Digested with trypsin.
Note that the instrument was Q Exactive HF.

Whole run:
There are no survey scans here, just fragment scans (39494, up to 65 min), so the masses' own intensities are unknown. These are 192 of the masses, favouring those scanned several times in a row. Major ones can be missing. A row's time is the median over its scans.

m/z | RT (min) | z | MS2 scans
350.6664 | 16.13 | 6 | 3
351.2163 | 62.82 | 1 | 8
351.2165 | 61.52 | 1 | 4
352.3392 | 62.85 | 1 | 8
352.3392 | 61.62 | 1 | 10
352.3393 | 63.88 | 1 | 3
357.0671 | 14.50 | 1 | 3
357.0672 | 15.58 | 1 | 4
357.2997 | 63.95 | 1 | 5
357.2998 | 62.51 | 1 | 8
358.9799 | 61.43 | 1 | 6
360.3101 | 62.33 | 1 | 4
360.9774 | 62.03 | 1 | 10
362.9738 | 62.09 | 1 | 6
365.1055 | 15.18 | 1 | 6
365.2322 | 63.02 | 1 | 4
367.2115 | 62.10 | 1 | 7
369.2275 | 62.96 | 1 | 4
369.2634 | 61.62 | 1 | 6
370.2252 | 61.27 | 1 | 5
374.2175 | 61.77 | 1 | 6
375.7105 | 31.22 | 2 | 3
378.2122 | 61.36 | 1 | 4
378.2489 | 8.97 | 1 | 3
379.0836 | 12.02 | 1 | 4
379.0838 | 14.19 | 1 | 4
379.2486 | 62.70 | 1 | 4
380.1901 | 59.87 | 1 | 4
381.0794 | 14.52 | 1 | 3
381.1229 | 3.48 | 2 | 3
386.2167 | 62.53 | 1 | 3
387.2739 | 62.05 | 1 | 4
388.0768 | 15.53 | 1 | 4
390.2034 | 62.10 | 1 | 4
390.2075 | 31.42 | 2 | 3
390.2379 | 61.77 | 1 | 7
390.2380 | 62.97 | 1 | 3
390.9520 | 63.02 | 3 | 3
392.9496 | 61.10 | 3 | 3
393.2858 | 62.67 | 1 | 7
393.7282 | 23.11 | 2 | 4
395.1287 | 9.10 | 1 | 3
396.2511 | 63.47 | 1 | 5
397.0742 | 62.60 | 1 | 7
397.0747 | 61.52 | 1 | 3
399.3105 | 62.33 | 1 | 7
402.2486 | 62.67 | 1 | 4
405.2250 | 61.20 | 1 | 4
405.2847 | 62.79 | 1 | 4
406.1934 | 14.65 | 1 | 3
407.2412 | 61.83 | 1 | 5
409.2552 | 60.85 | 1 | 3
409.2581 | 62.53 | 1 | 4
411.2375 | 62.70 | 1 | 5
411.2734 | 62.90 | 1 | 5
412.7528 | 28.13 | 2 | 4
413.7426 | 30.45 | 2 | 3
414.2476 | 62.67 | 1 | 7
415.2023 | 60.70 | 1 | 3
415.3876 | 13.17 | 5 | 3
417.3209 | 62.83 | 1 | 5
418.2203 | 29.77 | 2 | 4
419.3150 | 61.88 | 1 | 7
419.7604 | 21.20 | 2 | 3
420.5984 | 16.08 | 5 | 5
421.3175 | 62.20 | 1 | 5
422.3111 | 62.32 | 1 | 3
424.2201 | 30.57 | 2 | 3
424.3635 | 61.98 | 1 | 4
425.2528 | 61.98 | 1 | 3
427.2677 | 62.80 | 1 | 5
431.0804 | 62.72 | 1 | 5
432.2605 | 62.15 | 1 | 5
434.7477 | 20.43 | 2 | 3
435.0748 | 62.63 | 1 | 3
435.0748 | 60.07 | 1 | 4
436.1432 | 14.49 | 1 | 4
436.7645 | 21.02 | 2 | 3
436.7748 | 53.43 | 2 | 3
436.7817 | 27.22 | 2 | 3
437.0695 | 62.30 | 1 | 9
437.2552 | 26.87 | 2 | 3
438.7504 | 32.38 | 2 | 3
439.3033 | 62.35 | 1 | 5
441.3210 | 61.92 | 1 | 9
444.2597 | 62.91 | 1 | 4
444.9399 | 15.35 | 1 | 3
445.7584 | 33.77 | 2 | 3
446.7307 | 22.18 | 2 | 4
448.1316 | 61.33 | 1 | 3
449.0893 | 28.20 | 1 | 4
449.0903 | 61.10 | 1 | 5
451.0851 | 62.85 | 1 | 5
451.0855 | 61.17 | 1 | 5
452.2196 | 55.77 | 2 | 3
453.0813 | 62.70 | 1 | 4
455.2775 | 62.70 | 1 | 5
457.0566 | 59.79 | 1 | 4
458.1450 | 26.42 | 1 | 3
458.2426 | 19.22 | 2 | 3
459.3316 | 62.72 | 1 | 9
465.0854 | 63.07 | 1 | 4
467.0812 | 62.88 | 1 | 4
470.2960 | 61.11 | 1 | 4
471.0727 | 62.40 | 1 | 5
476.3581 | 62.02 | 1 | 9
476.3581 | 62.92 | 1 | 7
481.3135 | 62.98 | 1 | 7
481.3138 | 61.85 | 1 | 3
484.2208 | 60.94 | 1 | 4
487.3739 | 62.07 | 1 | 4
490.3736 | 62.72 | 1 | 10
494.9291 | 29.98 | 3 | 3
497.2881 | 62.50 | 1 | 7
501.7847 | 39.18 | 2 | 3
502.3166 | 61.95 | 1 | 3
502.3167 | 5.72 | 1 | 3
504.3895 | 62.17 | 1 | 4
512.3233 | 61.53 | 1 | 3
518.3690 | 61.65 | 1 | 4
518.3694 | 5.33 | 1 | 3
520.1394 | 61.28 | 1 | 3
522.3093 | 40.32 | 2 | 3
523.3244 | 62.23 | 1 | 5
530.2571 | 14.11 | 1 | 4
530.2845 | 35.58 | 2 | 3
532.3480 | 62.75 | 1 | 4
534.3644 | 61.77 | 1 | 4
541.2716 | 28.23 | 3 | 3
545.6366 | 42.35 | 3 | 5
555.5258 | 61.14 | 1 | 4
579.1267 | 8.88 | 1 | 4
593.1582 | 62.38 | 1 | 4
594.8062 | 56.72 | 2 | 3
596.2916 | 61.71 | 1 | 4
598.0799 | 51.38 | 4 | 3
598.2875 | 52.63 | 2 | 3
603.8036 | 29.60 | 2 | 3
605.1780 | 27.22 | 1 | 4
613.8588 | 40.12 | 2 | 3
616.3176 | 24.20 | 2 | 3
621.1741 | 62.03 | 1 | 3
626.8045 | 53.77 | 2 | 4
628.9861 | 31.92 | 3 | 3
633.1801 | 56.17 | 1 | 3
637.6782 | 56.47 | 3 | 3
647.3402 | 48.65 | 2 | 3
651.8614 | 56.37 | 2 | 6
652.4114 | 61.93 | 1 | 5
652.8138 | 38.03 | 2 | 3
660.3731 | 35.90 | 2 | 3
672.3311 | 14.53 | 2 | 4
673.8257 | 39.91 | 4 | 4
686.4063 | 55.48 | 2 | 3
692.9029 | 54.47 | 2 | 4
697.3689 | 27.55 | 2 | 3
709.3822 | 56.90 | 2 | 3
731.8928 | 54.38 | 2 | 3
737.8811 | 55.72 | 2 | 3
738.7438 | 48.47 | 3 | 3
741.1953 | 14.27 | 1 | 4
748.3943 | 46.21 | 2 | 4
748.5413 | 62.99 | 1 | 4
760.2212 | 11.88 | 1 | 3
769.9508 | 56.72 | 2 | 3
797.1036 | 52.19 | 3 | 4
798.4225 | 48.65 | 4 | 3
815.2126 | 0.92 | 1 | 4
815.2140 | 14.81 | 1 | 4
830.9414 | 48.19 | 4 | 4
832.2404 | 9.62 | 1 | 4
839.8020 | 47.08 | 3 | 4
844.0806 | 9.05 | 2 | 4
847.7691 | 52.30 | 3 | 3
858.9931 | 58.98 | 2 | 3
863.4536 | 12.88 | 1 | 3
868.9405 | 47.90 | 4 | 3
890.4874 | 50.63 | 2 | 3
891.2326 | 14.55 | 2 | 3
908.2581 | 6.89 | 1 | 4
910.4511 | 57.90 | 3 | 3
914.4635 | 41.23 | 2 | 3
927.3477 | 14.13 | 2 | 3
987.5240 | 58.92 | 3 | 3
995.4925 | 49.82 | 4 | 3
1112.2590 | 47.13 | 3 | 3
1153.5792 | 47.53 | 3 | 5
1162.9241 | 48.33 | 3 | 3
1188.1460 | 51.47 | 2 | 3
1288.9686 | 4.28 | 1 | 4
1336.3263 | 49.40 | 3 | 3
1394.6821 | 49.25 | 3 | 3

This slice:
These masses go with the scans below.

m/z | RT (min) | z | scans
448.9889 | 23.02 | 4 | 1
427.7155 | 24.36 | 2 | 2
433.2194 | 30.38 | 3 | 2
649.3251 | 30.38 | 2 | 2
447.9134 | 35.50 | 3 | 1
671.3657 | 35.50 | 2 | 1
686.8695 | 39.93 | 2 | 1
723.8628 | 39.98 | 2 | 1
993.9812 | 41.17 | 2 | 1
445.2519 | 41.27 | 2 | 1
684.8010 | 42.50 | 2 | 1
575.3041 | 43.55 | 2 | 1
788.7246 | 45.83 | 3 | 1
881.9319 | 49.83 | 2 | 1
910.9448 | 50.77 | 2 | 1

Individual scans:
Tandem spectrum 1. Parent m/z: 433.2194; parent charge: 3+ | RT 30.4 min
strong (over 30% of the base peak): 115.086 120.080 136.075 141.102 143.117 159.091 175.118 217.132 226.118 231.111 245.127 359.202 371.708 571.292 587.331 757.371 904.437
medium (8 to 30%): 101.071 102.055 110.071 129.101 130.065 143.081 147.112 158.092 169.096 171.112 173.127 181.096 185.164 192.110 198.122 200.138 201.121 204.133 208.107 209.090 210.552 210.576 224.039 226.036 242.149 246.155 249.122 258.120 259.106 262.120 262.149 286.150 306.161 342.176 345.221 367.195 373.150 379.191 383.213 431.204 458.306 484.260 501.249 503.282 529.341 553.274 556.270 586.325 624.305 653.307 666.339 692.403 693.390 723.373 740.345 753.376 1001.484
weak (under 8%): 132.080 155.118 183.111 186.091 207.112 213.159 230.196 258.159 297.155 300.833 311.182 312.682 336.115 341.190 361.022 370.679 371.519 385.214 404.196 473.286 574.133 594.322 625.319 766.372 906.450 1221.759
Suggested sequence: APQPFWSTHAR - high
What each peak is:
175.12,y1
246.16,y2
383.21,y3
192.11,y3 2+
484.26,y4
571.29,y5
286.15,y5 2+
757.37,y6
379.19,y6 2+
904.44,y7
1001.48,y8
501.25,y8 2+
169.10,b2
297.16,b3
158.09,y1-NH3
740.35,y6-NH3
370.68,y6-NH3 2+
556.27,y9-H2O 2+
141.10,a2
431.20,internal PFW
101.07,imm(Q)
110.07,imm(H)
120.08,imm(F)
159.09,imm(W)

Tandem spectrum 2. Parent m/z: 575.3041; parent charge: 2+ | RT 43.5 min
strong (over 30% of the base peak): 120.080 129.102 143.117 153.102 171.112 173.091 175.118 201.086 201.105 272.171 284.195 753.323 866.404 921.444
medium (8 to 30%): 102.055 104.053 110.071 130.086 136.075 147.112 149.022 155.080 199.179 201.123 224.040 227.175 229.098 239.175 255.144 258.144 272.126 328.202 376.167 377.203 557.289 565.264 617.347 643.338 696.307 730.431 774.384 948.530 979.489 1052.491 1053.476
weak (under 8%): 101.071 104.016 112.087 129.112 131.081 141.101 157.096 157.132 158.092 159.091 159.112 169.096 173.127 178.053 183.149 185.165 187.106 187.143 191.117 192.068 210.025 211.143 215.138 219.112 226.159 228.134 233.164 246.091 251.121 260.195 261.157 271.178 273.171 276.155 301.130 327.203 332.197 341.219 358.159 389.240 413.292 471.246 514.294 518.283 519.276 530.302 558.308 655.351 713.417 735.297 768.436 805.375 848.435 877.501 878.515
Suggested sequence: GLLIGMGMTEK - high
What each peak is:
147.11,y1
276.16,y2
377.20,y3
565.26,y5
696.31,y6
753.32,y7
866.40,y8
979.49,y9
171.11,b2
284.20,b3
129.10,y1-H2O
130.09,y1-NH3
258.14,y2-H2O
153.10,b2-H2O
143.12,a2
246.09,internal GMG
102.06,imm(E)
104.05,imm(M)

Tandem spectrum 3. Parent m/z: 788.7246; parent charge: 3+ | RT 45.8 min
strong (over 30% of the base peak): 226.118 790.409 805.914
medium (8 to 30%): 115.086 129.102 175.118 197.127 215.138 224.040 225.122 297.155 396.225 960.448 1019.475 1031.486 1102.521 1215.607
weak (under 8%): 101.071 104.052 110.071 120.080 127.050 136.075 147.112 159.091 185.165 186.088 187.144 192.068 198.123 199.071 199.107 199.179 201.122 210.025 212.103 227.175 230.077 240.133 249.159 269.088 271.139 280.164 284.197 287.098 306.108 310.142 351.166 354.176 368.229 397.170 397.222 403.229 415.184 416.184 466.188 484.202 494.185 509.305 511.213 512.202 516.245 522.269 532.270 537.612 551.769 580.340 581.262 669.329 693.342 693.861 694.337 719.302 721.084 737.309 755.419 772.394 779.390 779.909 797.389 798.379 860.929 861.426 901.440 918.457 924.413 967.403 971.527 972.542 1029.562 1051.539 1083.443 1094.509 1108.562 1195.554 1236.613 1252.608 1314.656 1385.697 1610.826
Suggested sequence: ELGDNPQPQAVIAAYQHEIDR - high
What each peak is:
175.12,y1
403.23,y3
532.27,y4
669.33,y5
797.39,y6
960.45,y7
1031.49,y8
516.25,y8 2+
1102.52,y9
551.77,y9 2+
1215.61,y10
1385.70,y12
1610.83,y14
805.91,y14 2+
918.46,y16 2+
415.18,b4
860.93,y15-H2O 2+
861.43,y15-NH3 2+
225.12,b2-H2O
397.17,b4-H2O
511.21,b5-H2O
512.20,b5-NH3
737.31,b7-NH3
215.14,a2
284.20,internal AVI
287.10,internal GDN
297.16,internal PQA
354.18,internal QPQ
396.23,internal PQAV
509.31,internal PQAVI
522.27,internal PQPQA
580.34,internal PQAVIA
101.07,imm(Q)
110.07,imm(H)
136.08,imm(Y)

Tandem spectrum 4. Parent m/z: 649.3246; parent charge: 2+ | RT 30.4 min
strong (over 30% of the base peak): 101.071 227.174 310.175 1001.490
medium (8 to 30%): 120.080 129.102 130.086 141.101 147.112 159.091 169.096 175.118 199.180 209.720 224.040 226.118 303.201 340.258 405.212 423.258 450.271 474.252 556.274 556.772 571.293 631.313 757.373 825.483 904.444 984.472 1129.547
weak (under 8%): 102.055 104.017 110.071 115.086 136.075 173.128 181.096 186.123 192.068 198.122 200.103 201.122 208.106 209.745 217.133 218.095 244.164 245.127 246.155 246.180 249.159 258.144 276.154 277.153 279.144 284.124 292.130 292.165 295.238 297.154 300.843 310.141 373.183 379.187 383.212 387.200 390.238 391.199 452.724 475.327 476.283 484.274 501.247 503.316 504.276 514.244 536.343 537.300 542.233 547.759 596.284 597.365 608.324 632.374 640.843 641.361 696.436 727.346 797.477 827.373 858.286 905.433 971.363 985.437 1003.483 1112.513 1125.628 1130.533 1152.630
Same neutral mass as scan 1, at another charge and at about the same time. The peaks in common include scan 1's y2, y3, y5, y6, y6 2+, y7, y8 and y8 2+.
Suggested sequence: APQPFWSTHAR - high
What each peak is:
175.12,y1
246.16,y2
383.21,y3
571.29,y5
757.37,y6
379.19,y6 2+
904.44,y7
452.72,y7 2+
1001.49,y8
501.25,y8 2+
1129.55,y9
169.10,b2
297.15,b3
727.35,b6
984.47,y8-NH3
1112.51,y9-NH3
556.27,y9-H2O 2+
279.14,b3-H2O
141.10,a2
373.18,internal QPF
101.07,imm(Q)
110.07,imm(H)
120.08,imm(F)
159.09,imm(W)
556.77,y9-H2O 2+ iso1
Looks chimeric with: RLVDIVEPTEK, 2+, precursor 649.87. Ions: y1 147.11, y2 276.15, y4 474.25, b5 597.37, b6 696.44, b7 825.48

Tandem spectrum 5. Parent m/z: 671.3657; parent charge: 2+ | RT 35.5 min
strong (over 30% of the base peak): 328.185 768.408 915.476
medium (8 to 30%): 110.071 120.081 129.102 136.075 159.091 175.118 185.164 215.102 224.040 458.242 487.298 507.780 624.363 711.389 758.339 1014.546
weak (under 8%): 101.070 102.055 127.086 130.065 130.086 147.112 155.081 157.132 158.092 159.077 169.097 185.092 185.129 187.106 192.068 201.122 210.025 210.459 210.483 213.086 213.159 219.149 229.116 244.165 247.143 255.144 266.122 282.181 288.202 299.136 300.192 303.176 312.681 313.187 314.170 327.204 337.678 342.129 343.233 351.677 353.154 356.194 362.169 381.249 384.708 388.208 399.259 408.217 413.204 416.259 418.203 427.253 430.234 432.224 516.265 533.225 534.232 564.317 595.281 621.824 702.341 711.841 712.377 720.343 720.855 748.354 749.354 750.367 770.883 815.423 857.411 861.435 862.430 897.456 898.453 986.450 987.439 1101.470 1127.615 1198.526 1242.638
Suggested sequence: VDLVFGSHAQLR - high
What each peak is:
175.12,y1
288.20,y2
416.26,y3
487.30,y4
711.39,y6
356.19,y6 2+
768.41,y7
384.71,y7 2+
915.48,y8
458.24,y8 2+
1014.55,y9
507.78,y9 2+
564.32,y10 2+
621.82,y11 2+
215.10,b2
328.19,b3
427.25,b4
158.09,y1-NH3
898.45,y8-NH3
187.11,a2
300.19,a3
399.26,a4
185.16,internal LV-CO
201.12,internal DL-CO
213.16,internal LV
219.15,internal VF-CO
229.12,internal DL
247.14,internal VF
313.19,internal AQL
353.15,internal GSHA
101.07,imm(Q)
110.07,imm(H)
120.08,imm(F)

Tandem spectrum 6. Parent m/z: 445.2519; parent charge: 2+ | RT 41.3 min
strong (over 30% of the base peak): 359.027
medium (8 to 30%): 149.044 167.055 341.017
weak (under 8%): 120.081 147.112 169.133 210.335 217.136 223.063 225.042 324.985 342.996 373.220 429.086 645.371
Suggested sequence: LMAAWLGK - low
What each peak is:
147.11,y1
645.37,y6
217.14,a2

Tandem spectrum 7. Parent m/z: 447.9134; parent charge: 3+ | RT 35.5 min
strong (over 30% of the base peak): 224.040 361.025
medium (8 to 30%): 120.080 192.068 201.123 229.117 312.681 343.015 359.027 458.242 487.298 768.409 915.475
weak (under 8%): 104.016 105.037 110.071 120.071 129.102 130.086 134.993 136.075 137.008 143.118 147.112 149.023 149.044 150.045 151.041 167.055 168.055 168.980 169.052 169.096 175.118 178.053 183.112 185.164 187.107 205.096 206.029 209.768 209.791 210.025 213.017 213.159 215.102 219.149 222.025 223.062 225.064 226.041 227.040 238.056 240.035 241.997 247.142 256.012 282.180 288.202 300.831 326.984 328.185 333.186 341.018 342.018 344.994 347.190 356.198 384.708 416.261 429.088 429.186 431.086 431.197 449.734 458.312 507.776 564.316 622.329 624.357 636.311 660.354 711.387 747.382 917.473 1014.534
The same neutral mass as scan 5, at another charge and at about the same time. Recurring here: scan 5's y6, y6 2+, y7, y7 2+, y8, y8 2+, y9 2+ and y10 2+.
Suggested sequence: VDLVFGSHAQLR - high
What each peak is:
175.12,y1
288.20,y2
416.26,y3
487.30,y4
624.36,y5
312.68,y5 2+
711.39,y6
356.20,y6 2+
768.41,y7
384.71,y7 2+
915.48,y8
458.24,y8 2+
507.78,y9 2+
564.32,y10 2+
215.10,b2
328.19,b3
347.19,y6-H2O 2+
187.11,a2
429.19,internal FGSH
110.07,imm(H)
120.08,imm(F)

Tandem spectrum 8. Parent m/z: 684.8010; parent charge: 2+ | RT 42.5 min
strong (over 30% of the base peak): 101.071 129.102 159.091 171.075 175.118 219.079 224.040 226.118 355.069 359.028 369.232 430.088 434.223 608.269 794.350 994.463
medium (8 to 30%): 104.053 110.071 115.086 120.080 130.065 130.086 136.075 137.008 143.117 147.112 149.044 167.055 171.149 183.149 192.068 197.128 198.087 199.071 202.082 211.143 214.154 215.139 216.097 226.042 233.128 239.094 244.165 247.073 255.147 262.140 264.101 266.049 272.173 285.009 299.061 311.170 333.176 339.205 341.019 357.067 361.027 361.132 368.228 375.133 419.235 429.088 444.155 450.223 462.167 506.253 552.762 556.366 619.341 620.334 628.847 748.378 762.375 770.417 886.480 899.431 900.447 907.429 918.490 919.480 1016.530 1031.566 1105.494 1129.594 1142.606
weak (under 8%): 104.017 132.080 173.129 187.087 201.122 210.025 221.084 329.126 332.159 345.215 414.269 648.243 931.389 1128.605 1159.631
Suggested sequence: DMQSIWC[+71.0371]TADK - fairly high
What each peak is:
147.11,y1
262.14,y2
333.18,y3
434.22,y4
608.27,y5
794.35,y6
907.43,y7
994.46,y8
247.07,b2
375.13,b3
462.17,b4
129.10,y1-H2O
130.09,y1-NH3
1105.49,y9-NH3
552.76,y9-H2O 2+
444.16,b4-H2O
219.08,a2
101.07,imm(Q)
104.05,imm(M)
159.09,imm(W)
Looks chimeric with: LPQLGIELSGAGSK, 2+, precursor 685.39. Ions: b2 211.14, b3 339.21, y6 506.25, y7 619.34, y8 748.38, y10 918.49, y11 1031.57, y12 1159.63

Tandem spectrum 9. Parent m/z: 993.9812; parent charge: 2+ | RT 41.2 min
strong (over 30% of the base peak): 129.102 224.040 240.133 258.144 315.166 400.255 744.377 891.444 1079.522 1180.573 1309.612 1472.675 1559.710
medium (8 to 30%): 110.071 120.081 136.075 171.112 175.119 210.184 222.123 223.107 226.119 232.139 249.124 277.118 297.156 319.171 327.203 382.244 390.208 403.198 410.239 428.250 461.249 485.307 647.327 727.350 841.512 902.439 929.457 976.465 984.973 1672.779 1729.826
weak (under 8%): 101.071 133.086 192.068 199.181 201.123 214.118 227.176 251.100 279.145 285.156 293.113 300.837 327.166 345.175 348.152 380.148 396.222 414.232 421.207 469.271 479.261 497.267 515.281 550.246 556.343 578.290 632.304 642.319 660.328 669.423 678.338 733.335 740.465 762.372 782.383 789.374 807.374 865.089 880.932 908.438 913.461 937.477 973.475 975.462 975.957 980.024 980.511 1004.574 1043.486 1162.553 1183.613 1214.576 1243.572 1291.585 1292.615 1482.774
Suggested sequence: EKGISYETSTFPWAASGR - high
What each peak is:
175.12,y1
232.14,y2
319.17,y3
390.21,y4
461.25,y5
647.33,y6
744.38,y7
891.44,y8
1079.52,y10
1180.57,y11
1309.61,y12
1472.68,y13
1559.71,y14
1672.78,y15
1729.83,y16
929.46,y17 2+
258.14,b2
315.17,b3
428.25,b4
515.28,b5
678.34,b6
908.44,b8
1243.57,b11
727.35,y7-NH3
975.46,y9-NH3
1162.55,y11-H2O
240.13,b2-H2O
297.16,b3-H2O
410.24,b4-H2O
497.27,b5-H2O
660.33,b6-H2O
789.37,b7-H2O
400.26,a4
984.97,prec-H2O 2+
171.11,internal GI
201.12,internal IS
223.11,internal SY-CO
249.12,internal TF
251.10,internal SY
293.11,internal YE
421.21,internal GISY
120.08,imm(F)
136.08,imm(Y)

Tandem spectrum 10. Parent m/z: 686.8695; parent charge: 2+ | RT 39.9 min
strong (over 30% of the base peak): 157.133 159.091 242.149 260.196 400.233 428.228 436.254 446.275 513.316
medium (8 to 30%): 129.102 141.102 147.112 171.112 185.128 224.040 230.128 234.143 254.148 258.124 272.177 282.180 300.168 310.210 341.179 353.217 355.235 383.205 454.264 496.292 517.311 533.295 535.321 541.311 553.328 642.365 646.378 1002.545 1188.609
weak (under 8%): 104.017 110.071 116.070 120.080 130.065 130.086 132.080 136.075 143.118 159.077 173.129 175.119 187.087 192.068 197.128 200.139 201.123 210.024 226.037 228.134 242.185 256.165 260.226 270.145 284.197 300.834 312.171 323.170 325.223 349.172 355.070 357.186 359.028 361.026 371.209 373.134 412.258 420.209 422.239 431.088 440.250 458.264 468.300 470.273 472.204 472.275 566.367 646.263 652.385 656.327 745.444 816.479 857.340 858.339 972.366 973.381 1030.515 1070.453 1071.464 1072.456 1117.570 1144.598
Suggested sequence: ALADGEAVLLADSK - high
What each peak is:
147.11,y1
234.14,y2
349.17,y3
420.21,y4
533.30,y5
646.38,y6
745.44,y7
816.48,y8
1002.55,y10
1117.57,y11
1188.61,y12
185.13,b2
256.17,b3
129.10,y1-H2O
130.09,y1-NH3
400.23,y8-NH3 2+
157.13,a2

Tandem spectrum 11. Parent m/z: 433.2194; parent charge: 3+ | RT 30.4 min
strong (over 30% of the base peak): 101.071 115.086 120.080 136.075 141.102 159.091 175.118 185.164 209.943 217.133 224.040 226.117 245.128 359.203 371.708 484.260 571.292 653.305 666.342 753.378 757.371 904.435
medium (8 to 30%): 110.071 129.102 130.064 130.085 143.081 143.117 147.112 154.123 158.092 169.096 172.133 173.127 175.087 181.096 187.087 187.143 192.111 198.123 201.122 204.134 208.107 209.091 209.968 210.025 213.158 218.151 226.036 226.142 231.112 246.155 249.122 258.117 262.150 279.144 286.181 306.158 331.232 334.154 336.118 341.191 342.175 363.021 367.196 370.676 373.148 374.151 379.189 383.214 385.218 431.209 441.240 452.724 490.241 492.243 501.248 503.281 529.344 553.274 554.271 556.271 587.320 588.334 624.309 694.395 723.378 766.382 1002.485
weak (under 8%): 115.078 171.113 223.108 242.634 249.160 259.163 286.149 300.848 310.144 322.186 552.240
Same precursor as scan 1 and at about the same time. Recurring here: that scan's y3 2+, y4, y5, y5 2+, y6, y6 2+, y7 and y8 2+.
Suggested sequence: APQPFWSTHAR - high
What each peak is:
175.12,y1
246.16,y2
383.21,y3
192.11,y3 2+
484.26,y4
242.63,y4 2+
571.29,y5
286.15,y5 2+
757.37,y6
379.19,y6 2+
904.44,y7
452.72,y7 2+
501.25,y8 2+
169.10,b2
158.09,y1-NH3
554.27,y5-NH3
370.68,y6-NH3 2+
492.24,y8-H2O 2+
556.27,y9-H2O 2+
279.14,b3-H2O
141.10,a2
431.21,internal PFW
101.07,imm(Q)
110.07,imm(H)
120.08,imm(F)
159.09,imm(W)

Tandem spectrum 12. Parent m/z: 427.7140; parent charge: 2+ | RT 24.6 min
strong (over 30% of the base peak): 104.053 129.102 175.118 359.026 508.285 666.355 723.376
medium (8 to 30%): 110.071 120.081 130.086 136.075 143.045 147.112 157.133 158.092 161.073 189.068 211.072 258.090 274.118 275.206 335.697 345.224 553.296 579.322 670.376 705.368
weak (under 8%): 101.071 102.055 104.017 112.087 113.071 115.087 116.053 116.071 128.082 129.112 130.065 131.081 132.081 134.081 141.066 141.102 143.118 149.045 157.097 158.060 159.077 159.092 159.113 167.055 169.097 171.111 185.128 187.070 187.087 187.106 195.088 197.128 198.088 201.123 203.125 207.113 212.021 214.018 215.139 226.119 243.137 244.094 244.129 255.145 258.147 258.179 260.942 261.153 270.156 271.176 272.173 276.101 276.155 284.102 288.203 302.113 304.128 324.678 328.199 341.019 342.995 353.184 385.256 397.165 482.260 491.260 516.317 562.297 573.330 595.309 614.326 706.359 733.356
Suggested sequence: MGSAYGIR - high
What each peak is:
175.12,y1
288.20,y2
345.22,y3
508.29,y4
579.32,y5
666.36,y6
723.38,y7
189.07,b2
276.10,b3
158.09,y1-NH3
271.18,y2-NH3
328.20,y3-NH3
491.26,y4-NH3
562.30,y5-NH3
324.68,y6-H2O 2+
705.37,y7-H2O
353.18,y7-H2O 2+
258.09,b3-H2O
161.07,a2
131.08,internal SA-CO
141.07,internal SA-H2O
143.12,internal GI-CO
159.08,internal SA
171.11,internal GI
104.05,imm(M)
112.09,imm(R-NH3)
129.11,imm(R)
136.08,imm(Y)

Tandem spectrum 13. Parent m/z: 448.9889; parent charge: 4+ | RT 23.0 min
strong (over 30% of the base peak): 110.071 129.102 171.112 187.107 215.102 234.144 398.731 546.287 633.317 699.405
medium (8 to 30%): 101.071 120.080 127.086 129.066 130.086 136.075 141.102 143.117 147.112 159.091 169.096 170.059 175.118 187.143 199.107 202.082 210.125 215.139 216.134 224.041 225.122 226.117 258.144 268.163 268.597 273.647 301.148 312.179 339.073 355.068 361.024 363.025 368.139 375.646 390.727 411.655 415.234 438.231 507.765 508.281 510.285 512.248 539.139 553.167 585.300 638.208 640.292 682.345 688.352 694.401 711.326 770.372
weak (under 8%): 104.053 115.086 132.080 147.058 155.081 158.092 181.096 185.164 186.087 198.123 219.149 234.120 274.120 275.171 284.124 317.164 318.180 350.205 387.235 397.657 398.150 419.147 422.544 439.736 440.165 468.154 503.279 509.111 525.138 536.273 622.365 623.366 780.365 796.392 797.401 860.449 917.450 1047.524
Suggested sequence: PAVFIHGGPGGGISPHHR - high
What each peak is:
175.12,y1
312.18,y2
225.12,y3 2+
546.29,y4
273.65,y4 2+
633.32,y5
317.16,y5 2+
860.45,y8
507.77,y10 2+
536.27,y11 2+
422.54,y13 3+
169.10,b2
268.16,b3
415.23,b4
1047.52,b12
158.09,y1-NH3
141.10,a2
387.24,a4
258.14,internal GIS
318.18,internal AVF
110.07,imm(H)
120.08,imm(F)

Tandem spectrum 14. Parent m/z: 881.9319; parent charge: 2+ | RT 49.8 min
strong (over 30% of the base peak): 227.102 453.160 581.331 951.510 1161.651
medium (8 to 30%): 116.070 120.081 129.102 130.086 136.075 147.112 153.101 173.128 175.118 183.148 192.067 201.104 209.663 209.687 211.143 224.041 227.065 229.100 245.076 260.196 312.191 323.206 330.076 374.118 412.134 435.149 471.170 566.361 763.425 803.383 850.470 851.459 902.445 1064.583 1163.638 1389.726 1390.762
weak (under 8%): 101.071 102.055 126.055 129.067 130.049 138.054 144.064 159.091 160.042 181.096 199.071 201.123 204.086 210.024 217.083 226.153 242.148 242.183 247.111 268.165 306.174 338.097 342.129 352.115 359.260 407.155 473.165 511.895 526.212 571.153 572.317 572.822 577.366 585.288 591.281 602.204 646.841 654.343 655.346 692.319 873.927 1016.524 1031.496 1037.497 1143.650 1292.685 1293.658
Suggested sequence: EDEPMPLTSGEFAVLK - high
What each peak is:
147.11,y1
260.20,y2
359.26,y3
577.37,y5
763.43,y7
850.47,y8
951.51,y9
1064.58,y10
1161.65,y11
581.33,y11 2+
1292.69,y12
646.84,y12 2+
1389.73,y13
245.08,b2
374.12,b3
471.17,b4
602.20,b5
129.10,y1-H2O
130.09,y1-NH3
242.18,y2-H2O
1143.65,y11-H2O
572.32,y11-H2O 2+
572.82,y11-NH3 2+
227.07,b2-H2O
453.16,b4-H2O
102.06,a1
217.08,a2
183.15,internal PL-CO
201.10,internal PM-CO
211.14,internal PL
227.10,internal EP
229.10,internal PM
312.19,internal PLT
342.13,internal DEP
473.17,internal DEPM
585.29,internal PLTSGE
120.08,imm(F)

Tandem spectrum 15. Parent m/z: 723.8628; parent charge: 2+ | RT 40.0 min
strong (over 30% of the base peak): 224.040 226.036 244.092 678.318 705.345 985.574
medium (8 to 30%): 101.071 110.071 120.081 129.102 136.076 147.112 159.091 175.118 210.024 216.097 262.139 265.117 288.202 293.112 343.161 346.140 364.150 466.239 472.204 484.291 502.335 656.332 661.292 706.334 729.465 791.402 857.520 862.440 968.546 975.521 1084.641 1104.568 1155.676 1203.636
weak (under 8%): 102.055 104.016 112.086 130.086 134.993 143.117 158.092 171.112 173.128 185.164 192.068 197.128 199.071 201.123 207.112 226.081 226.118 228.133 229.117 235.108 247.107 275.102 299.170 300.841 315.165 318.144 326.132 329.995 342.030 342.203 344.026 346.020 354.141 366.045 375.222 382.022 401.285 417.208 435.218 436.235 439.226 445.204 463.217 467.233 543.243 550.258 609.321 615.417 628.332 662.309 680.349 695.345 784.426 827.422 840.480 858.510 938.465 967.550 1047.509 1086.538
Suggested sequence: NEVEIAIPDYQR - high
What each peak is:
175.12,y1
466.24,y3
678.32,y5
791.40,y6
862.44,y7
975.52,y8
1104.57,y9
1203.64,y10
244.09,b2
343.16,b3
472.20,b4
656.33,b6
158.09,y1-NH3
661.29,y5-NH3
226.08,b2-H2O
326.13,b3-NH3
216.10,a2
315.17,a3
628.33,a6
342.20,internal VEI
101.07,imm(Q)
102.06,imm(E)
112.09,imm(R-NH3)
136.08,imm(Y)
Looks chimeric with: EYAVQQNITILR, 2+, precursor 724.40. Ions: y2 288.20, b2 293.11, b3 364.15, y3 401.29, b4 463.22, y4 502.34, y5 615.42, y6 729.47, y7 857.52, y8 985.57, b9 1047.51, y9 1084.64, y10 1155.68

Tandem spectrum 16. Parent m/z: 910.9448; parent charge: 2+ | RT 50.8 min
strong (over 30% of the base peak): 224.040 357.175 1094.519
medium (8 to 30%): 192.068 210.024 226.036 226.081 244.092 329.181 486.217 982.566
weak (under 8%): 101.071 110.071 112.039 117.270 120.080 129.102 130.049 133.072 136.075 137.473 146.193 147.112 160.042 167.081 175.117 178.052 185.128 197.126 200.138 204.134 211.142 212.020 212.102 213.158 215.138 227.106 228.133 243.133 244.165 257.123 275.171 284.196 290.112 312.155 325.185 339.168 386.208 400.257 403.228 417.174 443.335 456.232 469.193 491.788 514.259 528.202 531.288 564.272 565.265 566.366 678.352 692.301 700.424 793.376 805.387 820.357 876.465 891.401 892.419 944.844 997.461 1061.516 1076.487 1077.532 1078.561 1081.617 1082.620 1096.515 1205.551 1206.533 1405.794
Suggested sequence: (ac)-SNIELQPGFDFQQAGK - high
What each peak is:
147.11,y1
204.13,y2
275.17,y3
403.23,y4
531.29,y5
678.35,y6
793.38,y7
997.46,y9
1094.52,y10
130.05,b1
244.09,b2
357.18,b3
486.22,b4
129.10,y1-H2O
514.26,y5-NH3
1205.55,y11-NH3
226.08,b2-H2O
339.17,b3-H2O
469.19,b4-NH3
329.18,a3
257.12,internal QAG
417.17,internal PGFD
692.30,internal PGFDFQ
101.07,imm(Q)
120.08,imm(F)

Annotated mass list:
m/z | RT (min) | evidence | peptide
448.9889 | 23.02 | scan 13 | PAVFIHGGPGGGISPHHR
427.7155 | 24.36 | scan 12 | MGSAYGIR
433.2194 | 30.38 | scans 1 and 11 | APQPFWSTHAR
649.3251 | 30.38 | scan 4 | APQPFWSTHAR
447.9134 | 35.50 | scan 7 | VDLVFGSHAQLR
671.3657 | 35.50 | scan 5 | VDLVFGSHAQLR
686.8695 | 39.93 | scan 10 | ALADGEAVLLADSK
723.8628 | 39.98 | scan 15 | NEVEIAIPDYQR
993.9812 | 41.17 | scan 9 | EKGISYETSTFPWAASGR
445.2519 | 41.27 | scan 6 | LMAAWLGK (uncertain)
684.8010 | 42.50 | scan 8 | DMQSIWC[+71.0371]TADK
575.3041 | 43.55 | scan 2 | GLLIGMGMTEK
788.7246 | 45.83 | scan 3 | ELGDNPQPQAVIAAYQHEIDR
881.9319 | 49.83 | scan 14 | EDEPMPLTSGEFAVLK
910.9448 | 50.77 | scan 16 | (ac)-SNIELQPGFDFQQAGK